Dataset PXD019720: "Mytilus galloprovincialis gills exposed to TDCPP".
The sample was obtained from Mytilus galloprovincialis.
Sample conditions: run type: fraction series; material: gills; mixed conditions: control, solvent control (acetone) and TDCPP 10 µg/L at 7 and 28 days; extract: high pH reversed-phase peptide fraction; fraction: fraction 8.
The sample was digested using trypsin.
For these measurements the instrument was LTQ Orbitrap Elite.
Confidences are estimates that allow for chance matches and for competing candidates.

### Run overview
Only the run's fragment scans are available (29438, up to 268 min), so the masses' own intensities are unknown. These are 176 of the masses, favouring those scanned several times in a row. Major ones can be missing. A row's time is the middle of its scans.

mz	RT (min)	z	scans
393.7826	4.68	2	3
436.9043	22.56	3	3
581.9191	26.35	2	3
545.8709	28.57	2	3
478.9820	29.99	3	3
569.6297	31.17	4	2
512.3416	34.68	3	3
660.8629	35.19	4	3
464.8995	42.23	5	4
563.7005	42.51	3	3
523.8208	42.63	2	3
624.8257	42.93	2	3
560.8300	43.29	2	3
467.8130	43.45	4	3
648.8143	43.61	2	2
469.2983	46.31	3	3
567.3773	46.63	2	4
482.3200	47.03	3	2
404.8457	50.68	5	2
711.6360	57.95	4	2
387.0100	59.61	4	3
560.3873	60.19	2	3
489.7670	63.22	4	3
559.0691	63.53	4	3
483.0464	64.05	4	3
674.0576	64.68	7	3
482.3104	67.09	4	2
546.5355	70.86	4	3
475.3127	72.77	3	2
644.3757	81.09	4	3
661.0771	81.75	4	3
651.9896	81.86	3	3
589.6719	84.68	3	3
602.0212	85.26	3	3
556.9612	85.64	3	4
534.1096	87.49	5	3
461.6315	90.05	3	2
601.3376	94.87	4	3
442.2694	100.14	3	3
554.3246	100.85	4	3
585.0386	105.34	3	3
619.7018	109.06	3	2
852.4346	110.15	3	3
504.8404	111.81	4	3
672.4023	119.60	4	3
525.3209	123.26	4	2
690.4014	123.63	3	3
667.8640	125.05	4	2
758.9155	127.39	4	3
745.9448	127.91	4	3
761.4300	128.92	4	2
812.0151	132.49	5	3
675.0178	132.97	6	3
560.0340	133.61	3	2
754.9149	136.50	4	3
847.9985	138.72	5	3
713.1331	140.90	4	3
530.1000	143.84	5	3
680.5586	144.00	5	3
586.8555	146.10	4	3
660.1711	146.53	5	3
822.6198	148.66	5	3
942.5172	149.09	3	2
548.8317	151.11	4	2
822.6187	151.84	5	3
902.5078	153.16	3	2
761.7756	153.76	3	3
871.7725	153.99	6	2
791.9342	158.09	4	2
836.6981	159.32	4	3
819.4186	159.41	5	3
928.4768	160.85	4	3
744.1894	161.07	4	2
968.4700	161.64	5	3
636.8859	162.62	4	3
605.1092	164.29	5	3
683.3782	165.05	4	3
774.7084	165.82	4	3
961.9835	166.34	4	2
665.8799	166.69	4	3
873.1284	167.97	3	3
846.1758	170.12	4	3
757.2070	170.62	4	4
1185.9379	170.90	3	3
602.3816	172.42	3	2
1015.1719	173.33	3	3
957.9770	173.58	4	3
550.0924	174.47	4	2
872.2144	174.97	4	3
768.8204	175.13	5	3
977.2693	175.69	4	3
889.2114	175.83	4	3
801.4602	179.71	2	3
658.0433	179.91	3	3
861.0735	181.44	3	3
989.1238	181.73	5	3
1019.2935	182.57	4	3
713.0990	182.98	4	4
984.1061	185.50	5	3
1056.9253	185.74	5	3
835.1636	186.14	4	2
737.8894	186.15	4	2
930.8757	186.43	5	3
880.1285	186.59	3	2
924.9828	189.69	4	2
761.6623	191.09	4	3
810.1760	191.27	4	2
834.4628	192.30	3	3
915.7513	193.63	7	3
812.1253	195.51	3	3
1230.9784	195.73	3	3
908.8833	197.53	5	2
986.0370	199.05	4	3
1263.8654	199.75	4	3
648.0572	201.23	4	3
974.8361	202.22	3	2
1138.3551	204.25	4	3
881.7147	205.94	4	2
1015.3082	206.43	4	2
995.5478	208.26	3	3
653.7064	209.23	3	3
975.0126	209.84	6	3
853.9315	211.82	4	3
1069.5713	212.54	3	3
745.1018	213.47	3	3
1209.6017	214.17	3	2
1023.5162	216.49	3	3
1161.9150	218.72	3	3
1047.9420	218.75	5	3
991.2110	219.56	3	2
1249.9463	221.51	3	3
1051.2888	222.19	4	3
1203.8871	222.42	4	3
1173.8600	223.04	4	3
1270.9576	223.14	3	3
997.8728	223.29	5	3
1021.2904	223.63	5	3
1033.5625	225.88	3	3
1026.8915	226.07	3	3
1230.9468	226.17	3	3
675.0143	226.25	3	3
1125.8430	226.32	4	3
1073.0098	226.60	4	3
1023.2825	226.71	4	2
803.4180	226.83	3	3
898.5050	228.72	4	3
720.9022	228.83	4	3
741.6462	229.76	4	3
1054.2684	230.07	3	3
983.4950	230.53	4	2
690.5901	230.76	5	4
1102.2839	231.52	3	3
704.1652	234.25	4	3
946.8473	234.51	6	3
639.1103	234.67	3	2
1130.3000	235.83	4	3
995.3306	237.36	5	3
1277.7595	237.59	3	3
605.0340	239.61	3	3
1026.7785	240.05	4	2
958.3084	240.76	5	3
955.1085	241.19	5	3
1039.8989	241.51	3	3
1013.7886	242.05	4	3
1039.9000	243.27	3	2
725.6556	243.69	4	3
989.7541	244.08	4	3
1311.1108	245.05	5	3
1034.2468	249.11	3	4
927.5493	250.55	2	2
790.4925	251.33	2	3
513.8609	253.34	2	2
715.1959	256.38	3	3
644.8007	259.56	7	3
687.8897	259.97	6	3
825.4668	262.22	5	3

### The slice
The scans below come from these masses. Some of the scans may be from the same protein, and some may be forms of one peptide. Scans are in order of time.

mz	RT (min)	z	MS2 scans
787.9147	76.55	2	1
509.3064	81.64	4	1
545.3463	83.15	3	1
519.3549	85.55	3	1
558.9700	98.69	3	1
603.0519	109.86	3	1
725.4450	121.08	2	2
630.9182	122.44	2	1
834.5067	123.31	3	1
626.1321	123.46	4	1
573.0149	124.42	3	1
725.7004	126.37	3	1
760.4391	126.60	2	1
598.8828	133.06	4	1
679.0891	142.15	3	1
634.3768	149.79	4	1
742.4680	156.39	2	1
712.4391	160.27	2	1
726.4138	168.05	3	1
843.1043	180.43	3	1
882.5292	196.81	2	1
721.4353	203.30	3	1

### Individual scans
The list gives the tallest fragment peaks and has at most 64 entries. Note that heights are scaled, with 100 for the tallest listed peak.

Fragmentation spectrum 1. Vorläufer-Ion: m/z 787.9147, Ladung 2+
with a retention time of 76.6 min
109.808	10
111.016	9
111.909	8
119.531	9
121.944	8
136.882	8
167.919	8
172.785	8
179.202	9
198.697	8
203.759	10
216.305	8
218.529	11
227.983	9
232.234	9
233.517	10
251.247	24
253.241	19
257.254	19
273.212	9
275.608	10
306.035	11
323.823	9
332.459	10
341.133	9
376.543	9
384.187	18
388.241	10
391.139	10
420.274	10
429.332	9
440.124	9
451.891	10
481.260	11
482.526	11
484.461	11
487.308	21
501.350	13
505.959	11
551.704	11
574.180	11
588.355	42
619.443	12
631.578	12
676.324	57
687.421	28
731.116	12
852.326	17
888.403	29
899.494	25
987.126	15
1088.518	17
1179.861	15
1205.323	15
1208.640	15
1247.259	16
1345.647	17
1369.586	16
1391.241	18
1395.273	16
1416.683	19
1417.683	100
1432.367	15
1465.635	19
What each peak is: y(6) (676.324), y(8) +PD (888.403), y(10) +TV (1088.518), b(2) +[TMT6plex]-AS (388.241), b(3) +V (487.308), b(4) +T (588.355), b(5) +V (687.421), b(7) +PD (899.494), y(3)-NH3 (384.187), a(1) (273.212)
Possible identities:
1. [TMT6plex]-ASVTVPDSTSPER (confidence 90%)
From: Heterogeneous nuclear ribonucleoprotein K (MGAL_10B008791, A0A8B6C7D8)

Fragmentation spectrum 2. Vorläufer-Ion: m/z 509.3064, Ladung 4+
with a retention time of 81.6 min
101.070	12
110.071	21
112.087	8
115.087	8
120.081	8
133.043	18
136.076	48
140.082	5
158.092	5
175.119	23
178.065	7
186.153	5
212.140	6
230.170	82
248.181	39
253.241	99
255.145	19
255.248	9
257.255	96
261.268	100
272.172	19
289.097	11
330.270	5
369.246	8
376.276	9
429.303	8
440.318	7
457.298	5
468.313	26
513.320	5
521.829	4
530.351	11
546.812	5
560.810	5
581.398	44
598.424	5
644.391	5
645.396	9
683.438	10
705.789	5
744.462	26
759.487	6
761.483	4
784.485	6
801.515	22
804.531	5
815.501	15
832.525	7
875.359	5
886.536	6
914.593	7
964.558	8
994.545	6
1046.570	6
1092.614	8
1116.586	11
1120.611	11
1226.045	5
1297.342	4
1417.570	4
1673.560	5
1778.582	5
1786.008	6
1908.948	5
What each peak is: y(1) +R (175.119), y(2) +P (272.172), y(5) +TAK[TMT6plex] (801.515), y(6) +L (914.593), y(7)++ +Q (521.829), b(3) +[TMT6plex]-RVL (598.424), b(4) +Y (761.483), b(5) +A (832.525), b(7) +C[Carbamidomethyl]Q (1120.611), b(7)++ (560.810), y(1)-NH3 (158.092), y(2)-NH3 (255.145), y(4)-NH3 (683.438), y(5)-NH3 (784.485), y(7)-NH3++ (513.320), b(2)-NH3 (468.313), b(3)-NH3 (581.398), b(4)-NH3 (744.462), b(5)-NH3 (815.501), a(5) (804.531), a(7) (1092.614), internal TAK[TMT6plex] (530.351), imm. Q (101.070), imm. R-NH3 (112.087), imm. C(cam) (133.043), imm. Y (136.076), tag ion (230.170)
Possible identities:
1. [TMT6plex]-RVLYAC[Carbamidomethyl]QLTAK[TMT6plex]PR (confidence 99%)
From: Elongation factor 2 (MGAL_10B026869, A0A8B6EYD8)

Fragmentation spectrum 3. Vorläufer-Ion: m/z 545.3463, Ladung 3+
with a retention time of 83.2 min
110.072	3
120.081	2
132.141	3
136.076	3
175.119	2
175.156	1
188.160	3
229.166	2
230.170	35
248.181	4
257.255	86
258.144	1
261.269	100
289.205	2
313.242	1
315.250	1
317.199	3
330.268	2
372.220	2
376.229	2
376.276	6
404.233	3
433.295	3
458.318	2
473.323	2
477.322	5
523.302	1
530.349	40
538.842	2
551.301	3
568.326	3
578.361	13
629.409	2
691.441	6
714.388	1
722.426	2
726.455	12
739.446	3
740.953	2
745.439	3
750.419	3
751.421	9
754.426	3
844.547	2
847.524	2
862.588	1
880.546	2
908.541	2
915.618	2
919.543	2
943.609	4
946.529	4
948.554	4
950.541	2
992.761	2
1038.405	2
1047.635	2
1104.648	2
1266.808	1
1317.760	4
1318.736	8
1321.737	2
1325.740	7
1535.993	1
What each peak is: y(1) +K[TMT6plex] (376.276), y(2) +G (433.295), y(3) +P (530.349), y(4) +V (629.409), b(1) +[TMT6plex]-S (317.199), b(2) +S (404.233), b(3) +F (551.301), a(1) (289.205), a(3) (523.302), imm. F (120.081), tag ion (230.170)
Possible identities:
1. [TMT6plex]-SSFK[TMT6plex]PVPGK[TMT6plex] (confidence 90%)
From: Poly [ADP-ribose] polymerase (MGAL_10B072802, A0A8B6CNC1)

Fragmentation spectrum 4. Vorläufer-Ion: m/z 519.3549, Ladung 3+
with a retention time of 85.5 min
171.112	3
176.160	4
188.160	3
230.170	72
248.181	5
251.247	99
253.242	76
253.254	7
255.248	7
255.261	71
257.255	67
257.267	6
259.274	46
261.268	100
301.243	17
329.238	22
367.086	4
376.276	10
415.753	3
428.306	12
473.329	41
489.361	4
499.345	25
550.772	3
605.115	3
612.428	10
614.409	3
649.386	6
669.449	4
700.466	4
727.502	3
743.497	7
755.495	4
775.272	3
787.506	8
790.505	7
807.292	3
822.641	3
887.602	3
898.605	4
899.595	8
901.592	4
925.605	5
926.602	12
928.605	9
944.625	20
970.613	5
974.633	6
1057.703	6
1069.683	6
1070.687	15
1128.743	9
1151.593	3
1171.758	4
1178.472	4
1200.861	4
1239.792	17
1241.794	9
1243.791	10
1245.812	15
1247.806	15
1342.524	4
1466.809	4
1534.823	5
What each peak is: y(1) +K[TMT6plex] (376.276), y(2) +P (473.329), y(4) +GK[TMT6plex] (887.602), y(5) +G (944.625), y(6) +I (1057.703), y(7) +A (1128.743), y(8)++ +V (614.409), b(1) +[TMT6plex]-V (329.238), b(2) +V (428.306), b(3) +A (499.345), b(4) +I (612.428), b(5) +G (669.449), a(1) (301.243), tag ion (230.170)
Possible identities:
1. [TMT6plex]-VVAIGGK[TMT6plex]PK[TMT6plex] (confidence 99%)
From: Heterogeneous nuclear ribonucleoprotein K (MGAL_10B008791, A0A8B6C7D8)

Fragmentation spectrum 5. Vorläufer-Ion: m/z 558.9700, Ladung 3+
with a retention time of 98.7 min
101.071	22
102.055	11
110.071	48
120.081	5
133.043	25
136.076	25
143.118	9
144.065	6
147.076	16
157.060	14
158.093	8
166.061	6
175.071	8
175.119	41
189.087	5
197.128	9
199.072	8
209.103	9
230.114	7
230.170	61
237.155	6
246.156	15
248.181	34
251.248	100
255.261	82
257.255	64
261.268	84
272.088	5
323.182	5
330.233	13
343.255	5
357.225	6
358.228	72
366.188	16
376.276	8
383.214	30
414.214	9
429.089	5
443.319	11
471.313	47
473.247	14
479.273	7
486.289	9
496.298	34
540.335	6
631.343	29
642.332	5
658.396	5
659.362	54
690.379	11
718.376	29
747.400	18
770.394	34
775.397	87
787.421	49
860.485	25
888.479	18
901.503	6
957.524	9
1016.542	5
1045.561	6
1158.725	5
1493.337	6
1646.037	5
What each peak is: y(1) +R (175.119), y(2) +A (246.156), y(3) +H (383.214), y(4) +L (496.298), y(5) +Y (659.362), y(6) +Q (787.421), y(8) +GL (957.524), b(1) +[TMT6plex]-Q (358.228), b(2) +I (471.313), b(3) +C[Carbamidomethyl] (631.343), b(4) +S (718.376), b(5) +G (775.397), b(6) +L (888.479), b(7) +Q (1016.542), y(1)-NH3 (158.093), y(3)-NH3 (366.188), y(5)-NH3 (642.332), y(6)-NH3 (770.394), a(1) (330.233), a(2) (443.319), a(4) (690.379), a(5) (747.400), a(6) (860.485), internal HA (209.103), internal YLH (414.214), imm. Q (101.071), imm. H (110.071), imm. C(cam) (133.043), imm. Y (136.076), tag ion (230.170)
Possible identities:
1. [TMT6plex]-QIC[Carbamidomethyl]SGLQYLHAR (confidence 99%)
From: non-specific serine/threonine protein kinase (MGAL_10B009719, A0A8B6DTD9)

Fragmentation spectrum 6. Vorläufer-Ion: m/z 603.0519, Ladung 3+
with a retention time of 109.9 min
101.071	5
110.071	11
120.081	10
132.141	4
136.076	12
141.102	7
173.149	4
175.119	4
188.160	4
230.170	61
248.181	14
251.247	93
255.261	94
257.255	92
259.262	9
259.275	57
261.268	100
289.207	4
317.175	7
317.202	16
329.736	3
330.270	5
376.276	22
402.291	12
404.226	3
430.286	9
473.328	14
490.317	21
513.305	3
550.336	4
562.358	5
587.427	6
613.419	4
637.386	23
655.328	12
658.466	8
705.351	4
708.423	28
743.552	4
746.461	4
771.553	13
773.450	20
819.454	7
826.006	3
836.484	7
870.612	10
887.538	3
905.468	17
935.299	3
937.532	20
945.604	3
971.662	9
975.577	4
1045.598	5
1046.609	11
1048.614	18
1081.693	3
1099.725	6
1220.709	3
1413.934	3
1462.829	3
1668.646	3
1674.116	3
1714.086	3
What each peak is: y(1) +K[TMT6plex] (376.276), y(2) +N (490.317), y(3) +F (637.386), y(4) +A (708.423), y(5) +Q (836.484), y(6) +T (937.532), y(9) +ALV (1220.709), b(1) +[TMT6plex]-K[TMT6plex] (587.427), b(2) +A (658.466), b(2)++ (329.736), b(3) +L (771.553), b(4) +V (870.612), b(5) +T (971.662), b(6) +Q (1099.725), y(5)-NH3 (819.454), a(3) (743.552), imm. Q (101.071), imm. F (120.081), tag ion (230.170)
Possible identities:
1. [TMT6plex]-K[TMT6plex]ALVTQAFNK[TMT6plex] (confidence 99%)
From: EF-hand domain-containing protein (AM593_08310, A0A3R5Q145)

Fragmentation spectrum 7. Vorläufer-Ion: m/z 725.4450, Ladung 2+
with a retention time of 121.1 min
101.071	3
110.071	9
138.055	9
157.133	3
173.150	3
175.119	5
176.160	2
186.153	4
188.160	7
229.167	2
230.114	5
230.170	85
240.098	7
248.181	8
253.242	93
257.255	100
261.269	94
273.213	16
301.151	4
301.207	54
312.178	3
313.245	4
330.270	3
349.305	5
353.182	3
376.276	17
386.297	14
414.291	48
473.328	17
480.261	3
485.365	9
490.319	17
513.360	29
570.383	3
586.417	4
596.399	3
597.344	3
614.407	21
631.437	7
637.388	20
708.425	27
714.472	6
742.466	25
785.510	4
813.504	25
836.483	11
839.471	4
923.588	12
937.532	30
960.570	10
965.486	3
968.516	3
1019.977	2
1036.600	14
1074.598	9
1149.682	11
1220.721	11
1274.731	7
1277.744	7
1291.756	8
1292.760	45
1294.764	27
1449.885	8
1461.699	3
Against scan 6, the neutral mass is about 357.26 Da lighter. Recurring here: that scan's y(1), y(2), y(3), y(4), y(5) and y(6). Shifted by that mass: that scan's b(2) to 301.207 (b(1) here), b(3) to 414.291 (b(2) here), b(4) to 513.360 (b(3) here), b(5) to 614.407 (b(4) here), b(6) to 742.466 (b(5) here).
What each peak is: y(1) +K[TMT6plex] (376.276), y(2) +N (490.319), y(3) +F (637.388), y(4) +A (708.425), y(5) +Q (836.483), y(6) +T (937.532), y(7) +V (1036.600), y(8) +L (1149.682), b(1) +[TMT6plex]-A (301.207), b(2) +L (414.291), b(3) +V (513.360), b(4) +T (614.407), b(5) +Q (742.466), b(6) +A (813.504), b(7) +F (960.570), b(4)-H2O (596.399), a(1) (273.213), a(2) (386.297), a(3) (485.365), a(4) (586.417), a(5) (714.472), a(6) (785.510), parent (1449.885), internal TQA (301.151), imm. Q (101.071), tag ion (230.170)
Possible identities:
1. [TMT6plex]-ALVTQAFNK[TMT6plex] (confidence 99%)
From: EF-hand domain-containing protein (AM593_08310, A0A3R5Q145)

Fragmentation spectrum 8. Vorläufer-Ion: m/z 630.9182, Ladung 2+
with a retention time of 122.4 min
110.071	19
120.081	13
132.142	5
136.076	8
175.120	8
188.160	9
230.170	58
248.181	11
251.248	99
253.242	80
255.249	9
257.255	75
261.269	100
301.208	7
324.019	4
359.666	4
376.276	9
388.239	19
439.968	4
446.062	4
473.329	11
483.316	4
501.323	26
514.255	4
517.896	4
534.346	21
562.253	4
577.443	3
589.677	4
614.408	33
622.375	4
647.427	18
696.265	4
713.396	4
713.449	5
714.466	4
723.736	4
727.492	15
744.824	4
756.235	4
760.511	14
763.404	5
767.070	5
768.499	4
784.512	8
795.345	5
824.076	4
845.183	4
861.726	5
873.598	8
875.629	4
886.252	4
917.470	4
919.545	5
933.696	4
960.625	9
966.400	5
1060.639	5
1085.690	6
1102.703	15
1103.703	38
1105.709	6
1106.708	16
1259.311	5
What each peak is: y(1) +K[TMT6plex] (376.276), y(3) +GT (534.346), y(4) +L (647.427), y(5) +L (760.511), y(6) +I (873.598), y(7) +S (960.625), b(1) +[TMT6plex]-A (301.208), b(2) +S (388.239), b(3) +I (501.323), b(4) +L (614.408), b(5) +L (727.492), b(6) +G (784.512), b(3)-H2O (483.316), a(3) (473.329), tag ion (230.170)
Possible identities:
1. [TMT6plex]-ASILLGTK[TMT6plex] (confidence 99%)
From: Nuclear pore complex protein Nup93 (MGAL_10B032005, A0A8B6HF92)

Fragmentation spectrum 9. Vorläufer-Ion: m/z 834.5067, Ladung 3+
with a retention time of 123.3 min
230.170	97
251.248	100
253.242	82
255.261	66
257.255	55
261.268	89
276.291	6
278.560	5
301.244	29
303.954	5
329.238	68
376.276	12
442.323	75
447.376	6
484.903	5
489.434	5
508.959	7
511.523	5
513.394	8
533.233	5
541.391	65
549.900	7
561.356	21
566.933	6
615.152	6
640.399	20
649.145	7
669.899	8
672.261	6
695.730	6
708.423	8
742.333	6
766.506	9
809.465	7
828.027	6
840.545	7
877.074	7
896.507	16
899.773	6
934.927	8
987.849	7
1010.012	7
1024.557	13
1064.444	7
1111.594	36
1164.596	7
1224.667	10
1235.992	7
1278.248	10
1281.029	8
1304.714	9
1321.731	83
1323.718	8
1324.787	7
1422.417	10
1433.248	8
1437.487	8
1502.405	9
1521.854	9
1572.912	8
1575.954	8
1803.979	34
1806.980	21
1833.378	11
What each peak is: y(1) +K[TMT6plex] (376.276), y(3) +AN (561.356), y(4) +F (708.423), y(5) +T (809.465), y(6) +S (896.507), y(7) +Q (1024.557), y(8) +S (1111.594), y(9) +I (1224.667), y(10) +P (1321.731), b(1) +[TMT6plex]-V (329.238), b(2) +I (442.323), b(3) +V (541.391), b(5) +PQ (766.506), y(10)-NH3 (1304.714), a(1) (301.244), a(3) (513.394), internal PQGK[TMT6plex] (640.399), tag ion (230.170)
Possible identities:
1. [TMT6plex]-VIVPQGK[TMT6plex]PISQSTFANK[TMT6plex] (confidence 99%)
From: Poly [ADP-ribose] polymerase (MGAL_10B072802, A0A8B6CNC1)

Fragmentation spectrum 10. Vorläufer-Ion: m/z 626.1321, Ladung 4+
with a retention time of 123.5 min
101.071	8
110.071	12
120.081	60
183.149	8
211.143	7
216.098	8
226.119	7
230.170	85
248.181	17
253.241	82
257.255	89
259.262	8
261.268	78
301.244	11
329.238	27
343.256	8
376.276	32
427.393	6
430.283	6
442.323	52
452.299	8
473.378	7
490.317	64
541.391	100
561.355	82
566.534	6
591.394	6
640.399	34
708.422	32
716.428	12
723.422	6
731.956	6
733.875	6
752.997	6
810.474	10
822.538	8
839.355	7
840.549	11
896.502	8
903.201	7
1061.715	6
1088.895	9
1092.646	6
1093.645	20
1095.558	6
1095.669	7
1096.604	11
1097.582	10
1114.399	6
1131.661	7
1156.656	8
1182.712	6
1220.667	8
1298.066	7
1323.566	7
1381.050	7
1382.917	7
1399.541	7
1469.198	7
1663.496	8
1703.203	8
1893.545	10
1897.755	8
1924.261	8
Same neutral mass as scan 9, in a different charge state and at about the same time. Recurring here: scan 9's b(1), b(2), b(3), y(1), y(3), y(4) and y(6).
What each peak is: y(1) +K[TMT6plex] (376.276), y(2) +N (490.317), y(3) +A (561.355), y(4) +F (708.422), y(6) +ST (896.502), b(1) +[TMT6plex]-V (329.238), b(2) +I (442.323), b(3) +V (541.391), a(1) (301.244), internal PQGK[TMT6plex] (640.399), imm. Q (101.071), imm. F (120.081), tag ion (230.170)
Possible identities:
1. [TMT6plex]-VIVPQGK[TMT6plex]PISQSTFANK[TMT6plex] (confidence 99%)
From: Poly [ADP-ribose] polymerase (MGAL_10B072802, A0A8B6CNC1)

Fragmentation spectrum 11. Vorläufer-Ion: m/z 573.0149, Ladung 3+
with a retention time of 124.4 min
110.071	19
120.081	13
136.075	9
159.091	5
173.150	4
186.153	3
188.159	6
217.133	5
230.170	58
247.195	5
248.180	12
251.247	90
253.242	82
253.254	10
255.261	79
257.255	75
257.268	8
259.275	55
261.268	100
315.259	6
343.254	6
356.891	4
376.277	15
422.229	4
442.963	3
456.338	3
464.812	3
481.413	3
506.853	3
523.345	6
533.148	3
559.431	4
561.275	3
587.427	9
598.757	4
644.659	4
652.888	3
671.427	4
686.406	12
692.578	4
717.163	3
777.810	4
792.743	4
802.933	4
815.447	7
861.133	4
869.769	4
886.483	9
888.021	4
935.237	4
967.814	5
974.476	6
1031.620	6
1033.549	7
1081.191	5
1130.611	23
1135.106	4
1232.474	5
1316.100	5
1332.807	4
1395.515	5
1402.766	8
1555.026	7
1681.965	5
What each peak is: y(1) +K[TMT6plex] (376.277), y(2) +F (523.345), y(3) +Y (686.406), y(4) +E (815.447), y(5) +A (886.483), y(6) +F (1033.549), y(7) +P (1130.611), b(1) +[TMT6plex]-K[TMT6plex] (587.427), b(5) (1031.620), a(1) (559.431), imm. F (120.081), imm. Y (136.075), tag ion (230.170)
Possible identities:
1. [TMT6plex]-K[TMT6plex]PFAEYFK[TMT6plex] (confidence 90%)
From: mRNA (guanine-N(7))-methyltransferase (MGAL_10B074667, A0A8B6EWS1)

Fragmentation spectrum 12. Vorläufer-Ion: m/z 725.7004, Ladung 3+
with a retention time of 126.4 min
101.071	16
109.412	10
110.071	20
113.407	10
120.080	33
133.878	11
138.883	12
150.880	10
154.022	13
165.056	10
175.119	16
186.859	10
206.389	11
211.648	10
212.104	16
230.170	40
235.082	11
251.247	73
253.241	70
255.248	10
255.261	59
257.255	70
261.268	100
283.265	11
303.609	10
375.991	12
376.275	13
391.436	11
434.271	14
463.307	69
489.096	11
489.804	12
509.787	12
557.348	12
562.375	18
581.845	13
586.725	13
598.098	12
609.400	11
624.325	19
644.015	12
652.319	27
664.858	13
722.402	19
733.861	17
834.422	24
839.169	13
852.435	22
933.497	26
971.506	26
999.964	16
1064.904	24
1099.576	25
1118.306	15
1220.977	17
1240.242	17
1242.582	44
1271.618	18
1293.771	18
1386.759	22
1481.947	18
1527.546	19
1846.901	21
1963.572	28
What each peak is: y(1) +K[TMT6plex] (376.275), y(2) +S (463.307), y(3) +V (562.375), y(4) +C[Carbamidomethyl] (722.402), y(6) +PN (933.497), b(6) (652.319), b(8) +VT (852.435), b(11) +FQD (1242.582), b(8)-H2O (834.422), a(6) (624.325), imm. Q (101.071), imm. F (120.080), tag ion (230.170)
Possible identities:
1. SRGFGFVTFQDPNC[Carbamidomethyl]VSK[TMT6plex] (confidence 90%)
From: RRM domain-containing protein (MGAL_10B057599, A0A8B6C968)

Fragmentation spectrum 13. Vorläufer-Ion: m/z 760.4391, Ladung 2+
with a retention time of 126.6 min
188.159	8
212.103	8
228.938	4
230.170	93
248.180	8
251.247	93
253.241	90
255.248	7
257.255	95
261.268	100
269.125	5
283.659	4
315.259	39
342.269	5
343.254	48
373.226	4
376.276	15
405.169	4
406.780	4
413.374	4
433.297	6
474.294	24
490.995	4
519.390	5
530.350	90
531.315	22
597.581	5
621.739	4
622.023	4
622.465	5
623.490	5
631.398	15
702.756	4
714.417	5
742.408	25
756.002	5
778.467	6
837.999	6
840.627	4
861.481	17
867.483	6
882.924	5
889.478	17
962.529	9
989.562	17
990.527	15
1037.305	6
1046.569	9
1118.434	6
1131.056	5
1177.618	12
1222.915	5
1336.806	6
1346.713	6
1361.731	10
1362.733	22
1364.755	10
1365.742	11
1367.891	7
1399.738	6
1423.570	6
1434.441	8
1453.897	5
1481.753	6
What each peak is: y(1) +K[TMT6plex] (376.276), y(2) +G (433.297), y(3) +P (530.350), y(4) +T (631.398), y(5) +F (778.467), y(7) +PN (989.562), y(9) +MG (1177.618), b(1) +[TMT6plex]-I (343.254), b(2) +M (474.294), b(3) +G (531.315), b(5) +PN (742.408), b(6) +F (889.478), b(7) +T (990.527), a(1) (315.259), a(5) (714.417), a(6) (861.481), a(7) (962.529), internal GPN (269.125), tag ion (230.170)
Possible identities:
1. [TMT6plex]-IMGPNFTPGK[TMT6plex] (confidence 99%)
From: Elongation factor 2 (MGAL_10B026869, A0A8B6EYD8)

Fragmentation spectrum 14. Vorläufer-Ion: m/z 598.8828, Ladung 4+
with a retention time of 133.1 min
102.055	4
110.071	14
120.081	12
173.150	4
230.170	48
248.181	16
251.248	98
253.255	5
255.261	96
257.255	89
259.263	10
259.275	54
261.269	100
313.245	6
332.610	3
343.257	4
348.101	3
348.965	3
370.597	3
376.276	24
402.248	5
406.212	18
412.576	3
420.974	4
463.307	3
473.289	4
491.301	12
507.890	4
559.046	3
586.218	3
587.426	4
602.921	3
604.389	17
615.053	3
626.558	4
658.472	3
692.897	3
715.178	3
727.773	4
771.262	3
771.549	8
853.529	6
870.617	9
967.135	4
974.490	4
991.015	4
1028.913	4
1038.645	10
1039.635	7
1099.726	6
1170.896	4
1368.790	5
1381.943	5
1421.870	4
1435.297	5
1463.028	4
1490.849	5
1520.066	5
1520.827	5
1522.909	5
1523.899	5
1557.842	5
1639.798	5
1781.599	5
Against scan 6, this peptide measures about 585.37 Da heavier. The peaks in common include that scan's b(1), b(2), b(3), b(4), b(6) and y(1). Moved by the same mass: that scan's y(5) to 1421.870 (y(8) here), y(6) to 1522.909 (y(9) here).
What each peak is: y(1) +K[TMT6plex] (376.276), y(2) +D (491.301), y(3) +L (604.389), y(8) (1421.870), y(9) +T (1522.909), b(1) +[TMT6plex]-K[TMT6plex] (587.426), b(2) +A (658.472), b(3) +L (771.549), b(4) +V (870.617), b(6) +TQ (1099.726), y(2)-H2O (473.289), imm. F (120.081), tag ion (230.170), y(9) 13C (1523.899)
Possible identities:
1. [TMT6plex]-K[TMT6plex]ALVTQAFNK[TMT6plex]LDK[TMT6plex] (confidence 90%)
From: EF-hand domain-containing protein (AM593_08310, A0A3R5Q145)

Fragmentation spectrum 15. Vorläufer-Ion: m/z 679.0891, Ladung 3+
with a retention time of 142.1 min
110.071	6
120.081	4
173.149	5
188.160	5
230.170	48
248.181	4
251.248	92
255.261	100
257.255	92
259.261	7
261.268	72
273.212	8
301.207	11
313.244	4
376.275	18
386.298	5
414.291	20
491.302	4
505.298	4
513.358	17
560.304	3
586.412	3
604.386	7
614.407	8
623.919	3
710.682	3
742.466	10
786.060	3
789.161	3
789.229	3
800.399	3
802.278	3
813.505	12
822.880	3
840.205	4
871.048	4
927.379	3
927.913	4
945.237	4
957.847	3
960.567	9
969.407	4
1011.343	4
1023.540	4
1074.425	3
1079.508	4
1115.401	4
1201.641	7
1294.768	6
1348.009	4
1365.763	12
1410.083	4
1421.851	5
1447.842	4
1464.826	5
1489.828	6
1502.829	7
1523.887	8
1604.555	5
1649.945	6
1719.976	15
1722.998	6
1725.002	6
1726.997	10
Against scan 14, this peptide measures about 357.26 Da lighter. Recurring here: scan 14's y(1), y(2), y(3) and y(8). Moved by the same mass: scan 14's b(2) to 301.207 (b(1) here), b(3) to 414.291 (b(2) here), b(4) to 513.358 (b(3) here), b(6) to 742.466 (b(5) here).
What each peak is: y(1) +K[TMT6plex] (376.275), y(2) +D (491.302), y(3) +L (604.386), y(8) (1421.851), b(1) +[TMT6plex]-A (301.207), b(2) +L (414.291), b(3) +V (513.358), b(4) +T (614.407), b(5) +Q (742.466), b(6) +A (813.505), b(7) +F (960.567), a(1) (273.212), a(2) (386.298), a(4) (586.412), imm. F (120.081), tag ion (230.170)
Possible identities:
1. [TMT6plex]-ALVTQAFNK[TMT6plex]LDK[TMT6plex] (confidence 99%)
From: EF-hand domain-containing protein (AM593_08310, A0A3R5Q145)

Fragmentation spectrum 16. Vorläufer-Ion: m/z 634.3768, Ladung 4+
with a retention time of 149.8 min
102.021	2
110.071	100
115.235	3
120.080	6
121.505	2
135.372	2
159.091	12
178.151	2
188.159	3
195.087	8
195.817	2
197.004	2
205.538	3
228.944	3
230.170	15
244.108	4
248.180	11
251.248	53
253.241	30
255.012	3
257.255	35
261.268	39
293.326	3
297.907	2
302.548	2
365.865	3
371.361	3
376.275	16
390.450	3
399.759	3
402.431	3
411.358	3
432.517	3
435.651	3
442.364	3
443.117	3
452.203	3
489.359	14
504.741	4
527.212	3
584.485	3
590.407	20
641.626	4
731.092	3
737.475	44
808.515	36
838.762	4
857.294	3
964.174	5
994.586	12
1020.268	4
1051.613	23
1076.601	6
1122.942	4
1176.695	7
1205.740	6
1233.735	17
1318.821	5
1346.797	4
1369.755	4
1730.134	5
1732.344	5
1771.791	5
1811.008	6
What each peak is: y(1) +K[TMT6plex] (376.275), y(2) +L (489.359), y(3) +T (590.407), y(4) +F (737.475), y(5) +A (808.515), y(6) +W (994.586), y(7) +G (1051.613), b(9) (1233.735), a(9) (1205.740), internal HG (195.087), internal GW (244.108), internal HGWA (452.203), imm. H (110.071), imm. F (120.080), imm. W (159.091), tag ion (230.170)
Possible identities:
1. [TMT6plex]-K[TMT6plex]GTVGFGAGLHGWAFTLK[TMT6plex] (confidence 99%)
From: Elongation factor 2 (MGAL_10B026869, A0A8B6EYD8)

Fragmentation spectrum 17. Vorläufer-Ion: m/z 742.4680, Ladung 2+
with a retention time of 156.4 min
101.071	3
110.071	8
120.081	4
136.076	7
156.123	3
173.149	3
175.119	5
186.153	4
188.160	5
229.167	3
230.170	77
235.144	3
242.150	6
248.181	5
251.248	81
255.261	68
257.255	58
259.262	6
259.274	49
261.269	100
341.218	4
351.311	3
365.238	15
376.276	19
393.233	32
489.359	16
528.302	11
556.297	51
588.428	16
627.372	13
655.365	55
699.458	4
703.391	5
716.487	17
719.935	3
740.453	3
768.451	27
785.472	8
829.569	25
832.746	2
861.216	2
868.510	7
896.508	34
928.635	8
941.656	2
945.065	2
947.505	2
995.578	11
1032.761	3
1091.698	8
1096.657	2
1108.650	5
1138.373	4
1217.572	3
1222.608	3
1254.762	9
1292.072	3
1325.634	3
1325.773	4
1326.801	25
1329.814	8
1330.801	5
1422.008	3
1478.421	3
What each peak is: y(1) +K[TMT6plex] (376.276), y(2) +L (489.359), y(3) +V (588.428), y(4) +Q (716.487), y(5) +I (829.569), y(6) +V (928.635), y(7) +Y (1091.698), b(1) +[TMT6plex]-Y (393.233), b(2) +Y (556.297), b(3) +V (655.365), b(4) +I (768.451), b(5) +Q (896.508), b(6) +V (995.578), b(7) +L (1108.650), y(4)-NH3 (699.458), a(1) (365.238), a(2) (528.302), a(3) (627.372), a(4) (740.453), a(5) (868.510), internal VIQ (341.218), imm. Q (101.071), imm. Y (136.076), tag ion (230.170)
Possible identities:
1. [TMT6plex]-YYVIQVLK[TMT6plex] (confidence 99%)
From: Poly [ADP-ribose] polymerase (MGAL_10B072802, A0A8B6CNC1)

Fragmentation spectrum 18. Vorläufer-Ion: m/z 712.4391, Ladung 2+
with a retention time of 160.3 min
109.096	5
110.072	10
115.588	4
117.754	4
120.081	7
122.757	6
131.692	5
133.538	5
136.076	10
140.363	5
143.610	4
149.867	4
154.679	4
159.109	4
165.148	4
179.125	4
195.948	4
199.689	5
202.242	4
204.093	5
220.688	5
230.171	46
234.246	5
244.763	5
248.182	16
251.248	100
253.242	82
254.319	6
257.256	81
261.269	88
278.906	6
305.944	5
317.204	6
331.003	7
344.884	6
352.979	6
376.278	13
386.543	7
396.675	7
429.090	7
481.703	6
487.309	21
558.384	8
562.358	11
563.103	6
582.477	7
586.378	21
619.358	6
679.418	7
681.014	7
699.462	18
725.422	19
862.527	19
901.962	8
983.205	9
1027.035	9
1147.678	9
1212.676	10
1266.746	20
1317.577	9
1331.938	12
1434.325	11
What each peak is: y(1) +K[TMT6plex] (376.278), y(2) +W (562.358), y(3) +Y (725.422), b(1) +[TMT6plex]-S (317.204), b(3) +LG (487.309), b(4) +V (586.378), b(5) +L (699.462), b(6) +Y (862.527), a(4) (558.384), imm. Y (136.076), tag ion (230.171)
Possible identities:
1. [TMT6plex]-SLGVLYWK[TMT6plex] (confidence 99%)
From: acireductone dioxygenase (Fe(2+)-requiring) (MGAL_10B026780, A0A8B6EJI2)

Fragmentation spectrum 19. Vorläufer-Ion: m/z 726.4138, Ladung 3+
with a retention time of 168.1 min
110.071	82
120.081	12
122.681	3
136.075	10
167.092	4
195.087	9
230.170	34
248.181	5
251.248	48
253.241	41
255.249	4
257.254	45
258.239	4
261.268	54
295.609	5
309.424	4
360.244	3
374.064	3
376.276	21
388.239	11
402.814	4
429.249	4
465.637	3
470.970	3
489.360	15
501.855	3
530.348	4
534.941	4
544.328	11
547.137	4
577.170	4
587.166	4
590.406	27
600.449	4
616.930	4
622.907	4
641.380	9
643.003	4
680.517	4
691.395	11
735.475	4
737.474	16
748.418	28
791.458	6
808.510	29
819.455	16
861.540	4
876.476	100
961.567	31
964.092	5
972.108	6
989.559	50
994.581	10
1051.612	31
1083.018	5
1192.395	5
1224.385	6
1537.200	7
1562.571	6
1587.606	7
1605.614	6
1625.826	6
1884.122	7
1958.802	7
Relative to scan 16, this peptide measures about 357.26 Da lighter. Recurring here: that scan's y(1), y(2), y(3), y(4), y(5) and y(7). Moved by the same mass: that scan's b(9) to 876.476 (b(8) here).
What each peak is: y(1) +K[TMT6plex] (376.276), y(2) +L (489.360), y(3) +T (590.406), y(4) +F (737.474), y(5) +A (808.510), y(7) +GW (1051.612), b(2) +[TMT6plex]-GT (388.239), b(4) +VG (544.328), b(5) +F (691.395), b(6) +G (748.418), b(7) +A (819.455), b(8) +G (876.476), b(9) +L (989.559), a(2) (360.244), a(7) (791.458), a(9) (961.567), internal HG-CO (167.092), internal HG (195.087), imm. H (110.071), imm. F (120.081), tag ion (230.170)
Possible identities:
1. [TMT6plex]-GTVGFGAGLHGWAFTLK[TMT6plex] (confidence 99%)
From: Elongation factor 2 (MGAL_10B026869, A0A8B6EYD8)

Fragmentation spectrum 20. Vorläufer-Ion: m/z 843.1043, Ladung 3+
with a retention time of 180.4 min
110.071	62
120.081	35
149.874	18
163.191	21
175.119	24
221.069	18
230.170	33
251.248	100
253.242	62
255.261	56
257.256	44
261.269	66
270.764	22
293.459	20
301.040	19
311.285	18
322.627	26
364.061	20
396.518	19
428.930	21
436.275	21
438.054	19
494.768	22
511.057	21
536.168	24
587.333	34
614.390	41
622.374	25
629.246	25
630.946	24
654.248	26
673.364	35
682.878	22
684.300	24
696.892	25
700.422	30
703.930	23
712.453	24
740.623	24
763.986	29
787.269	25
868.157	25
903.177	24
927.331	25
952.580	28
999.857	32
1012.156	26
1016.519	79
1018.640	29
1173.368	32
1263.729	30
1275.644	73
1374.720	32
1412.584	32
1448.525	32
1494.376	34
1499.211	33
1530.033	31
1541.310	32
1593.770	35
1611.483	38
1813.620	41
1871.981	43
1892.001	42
What each peak is: y(1) +R (175.119), y(9) (1275.644), y(10) +V (1374.720), b(3) +[TMT6plex]-TQQ (587.333), b(4) +L (700.422), b(7) +SND (1016.519), imm. H (110.071), imm. F (120.081), tag ion (230.170)
Possible identities:
1. [TMT6plex]-TQQLSNDHVC[Carbamidomethyl]YFLYQILR (confidence 90%)
From: Mitogen-activated protein kinase (MGAL_10B053474, A0A8B6BY54)

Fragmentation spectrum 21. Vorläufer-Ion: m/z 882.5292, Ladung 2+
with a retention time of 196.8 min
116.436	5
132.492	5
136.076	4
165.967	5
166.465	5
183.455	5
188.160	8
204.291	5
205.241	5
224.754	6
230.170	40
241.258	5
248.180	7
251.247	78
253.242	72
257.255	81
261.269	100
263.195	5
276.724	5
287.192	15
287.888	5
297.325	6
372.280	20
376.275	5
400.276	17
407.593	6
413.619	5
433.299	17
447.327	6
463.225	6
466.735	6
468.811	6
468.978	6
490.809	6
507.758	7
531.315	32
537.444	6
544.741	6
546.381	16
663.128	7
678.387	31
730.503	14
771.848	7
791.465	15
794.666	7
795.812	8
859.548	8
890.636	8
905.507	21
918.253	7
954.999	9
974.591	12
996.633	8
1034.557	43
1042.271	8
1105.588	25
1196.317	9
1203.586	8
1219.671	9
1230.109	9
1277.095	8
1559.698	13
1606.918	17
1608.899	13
What each peak is: y(1) +K[TMT6plex] (376.275), y(2) +G (433.299), y(3) +L (546.381), y(5) +AI (730.503), y(6) +E (859.548), b(1) +[TMT6plex]-G (287.192), b(2) +I (400.276), b(3) +M (531.315), b(4) +F (678.387), b(5) +L (791.465), b(6) +N (905.507), b(7) +E (1034.557), b(8) +A (1105.588), a(2) (372.280), tag ion (230.170)
Possible identities:
1. [TMT6plex]-GIMFLNEAILGK[TMT6plex] (confidence 99%)
From: Poly [ADP-ribose] polymerase (MGAL_10B072802, A0A8B6CNC1)

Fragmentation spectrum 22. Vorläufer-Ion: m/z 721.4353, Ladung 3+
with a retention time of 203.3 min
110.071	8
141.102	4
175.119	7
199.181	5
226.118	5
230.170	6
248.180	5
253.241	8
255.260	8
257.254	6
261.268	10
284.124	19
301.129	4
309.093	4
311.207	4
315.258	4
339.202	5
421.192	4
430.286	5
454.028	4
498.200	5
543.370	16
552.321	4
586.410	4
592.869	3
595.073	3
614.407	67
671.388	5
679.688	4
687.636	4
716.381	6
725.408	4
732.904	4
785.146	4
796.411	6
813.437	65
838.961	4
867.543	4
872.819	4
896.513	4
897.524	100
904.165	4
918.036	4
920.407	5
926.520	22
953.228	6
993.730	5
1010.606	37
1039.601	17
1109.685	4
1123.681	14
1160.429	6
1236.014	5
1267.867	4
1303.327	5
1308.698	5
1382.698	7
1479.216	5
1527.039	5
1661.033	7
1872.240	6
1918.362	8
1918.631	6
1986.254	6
What each peak is: y(1) +R (175.119), y(6) (716.381), y(7) +P (813.437), y(8) +L (926.520), y(9) +I (1039.601), b(2) +[TMT6plex]-IS (430.286), b(3) +L (543.370), b(4) +A (614.407), b(7) +PAD (897.524), b(8) +L (1010.606), b(9) +L (1123.681), y(7)-NH3 (796.411), a(1) (315.258), a(4) (586.410), internal PAG (226.118), internal PAD (284.124), internal YH (301.129), internal LPAG (339.202), imm. H (110.071), tag ion (230.170)
Possible identities:
1. [TMT6plex]-ISLAPADLLILPAGIYHR (confidence 99%)
From: acireductone dioxygenase (Fe(2+)-requiring) (MGAL_10B026780, A0A8B6EJI2)

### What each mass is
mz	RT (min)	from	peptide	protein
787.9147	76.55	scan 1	[TMT6plex]-ASVTVPDSTSPER	Heterogeneous nuclear ribonucleoprotein K (A0A8B6C7D8)
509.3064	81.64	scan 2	[TMT6plex]-RVLYAC[Carbamidomethyl]QLTAK[TMT6plex]PR	Elongation factor 2 (A0A8B6EYD8)
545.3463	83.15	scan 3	[TMT6plex]-SSFK[TMT6plex]PVPGK[TMT6plex]	Poly [ADP-ribose] polymerase (A0A8B6CNC1)
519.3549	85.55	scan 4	[TMT6plex]-VVAIGGK[TMT6plex]PK[TMT6plex]	Heterogeneous nuclear ribonucleoprotein K (A0A8B6C7D8)
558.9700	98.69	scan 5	[TMT6plex]-QIC[Carbamidomethyl]SGLQYLHAR	non-specific serine/threonine protein kinase (A0A8B6DTD9)
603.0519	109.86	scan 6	[TMT6plex]-K[TMT6plex]ALVTQAFNK[TMT6plex]	EF-hand domain-containing protein (A0A3R5Q145)
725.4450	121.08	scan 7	[TMT6plex]-ALVTQAFNK[TMT6plex]	EF-hand domain-containing protein (A0A3R5Q145)
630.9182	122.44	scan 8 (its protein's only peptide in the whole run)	[TMT6plex]-ASILLGTK[TMT6plex]	Nuclear pore complex protein Nup93 (A0A8B6HF92) (rests on one peptide)
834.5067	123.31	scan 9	[TMT6plex]-VIVPQGK[TMT6plex]PISQSTFANK[TMT6plex]	Poly [ADP-ribose] polymerase (A0A8B6CNC1)
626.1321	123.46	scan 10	[TMT6plex]-VIVPQGK[TMT6plex]PISQSTFANK[TMT6plex]	Poly [ADP-ribose] polymerase (A0A8B6CNC1)
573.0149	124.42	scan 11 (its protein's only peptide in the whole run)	[TMT6plex]-K[TMT6plex]PFAEYFK[TMT6plex]	mRNA (guanine-N(7))-methyltransferase (A0A8B6EWS1) (rests on one peptide)
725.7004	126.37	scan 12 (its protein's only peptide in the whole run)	SRGFGFVTFQDPNC[Carbamidomethyl]VSK[TMT6plex]	RRM domain-containing protein (A0A8B6C968) (rests on one peptide)
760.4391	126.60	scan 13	[TMT6plex]-IMGPNFTPGK[TMT6plex]	Elongation factor 2 (A0A8B6EYD8)
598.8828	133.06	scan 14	[TMT6plex]-K[TMT6plex]ALVTQAFNK[TMT6plex]LDK[TMT6plex]	EF-hand domain-containing protein (A0A3R5Q145)
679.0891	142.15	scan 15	[TMT6plex]-ALVTQAFNK[TMT6plex]LDK[TMT6plex]	EF-hand domain-containing protein (A0A3R5Q145)
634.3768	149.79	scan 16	[TMT6plex]-K[TMT6plex]GTVGFGAGLHGWAFTLK[TMT6plex]	Elongation factor 2 (A0A8B6EYD8)
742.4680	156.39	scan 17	[TMT6plex]-YYVIQVLK[TMT6plex]	Poly [ADP-ribose] polymerase (A0A8B6CNC1)
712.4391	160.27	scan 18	[TMT6plex]-SLGVLYWK[TMT6plex]	acireductone dioxygenase (Fe(2+)-requiring) (A0A8B6EJI2)
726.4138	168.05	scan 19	[TMT6plex]-GTVGFGAGLHGWAFTLK[TMT6plex]	Elongation factor 2 (A0A8B6EYD8)
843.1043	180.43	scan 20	[TMT6plex]-TQQLSNDHVC[Carbamidomethyl]YFLYQILR	Mitogen-activated protein kinase (A0A8B6BY54)
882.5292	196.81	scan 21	[TMT6plex]-GIMFLNEAILGK[TMT6plex]	Poly [ADP-ribose] polymerase (A0A8B6CNC1)
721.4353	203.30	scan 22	[TMT6plex]-ISLAPADLLILPAGIYHR	acireductone dioxygenase (Fe(2+)-requiring) (A0A8B6EJI2)

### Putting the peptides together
- Scans 1 and 4: 2 peptides of Heterogeneous nuclear ribonucleoprotein K (MGAL_10B008791, A0A8B6C7D8). These scans cover residues 65-77 and 159-167 of its 491 residues.
- Scans 2, 13, 16 and 19: 4 peptides of Elongation factor 2 (MGAL_10B026869, A0A8B6EYD8). These scans cover residues 211-228, 413-422 and 711-723 of its 842 residues.
- Scans 3, 9, 10, 17 and 21: 4 peptides of Poly [ADP-ribose] polymerase (MGAL_10B072802, A0A8B6CNC1). These scans cover residues 82-89, 140-148, 431-442 and 486-502 of its 528 residues.
- Scans 6, 7, 14 and 15: 4 peptides of EF-hand domain-containing protein (AM593_08310, A0A3R5Q145). These scans cover residues 113-125 of its 181 residues.
- Scans 18 and 22: 2 peptides of acireductone dioxygenase (Fe(2+)-requiring) (MGAL_10B026780, A0A8B6EJI2). These scans cover residues 73-80 and 154-171 of its 216 residues.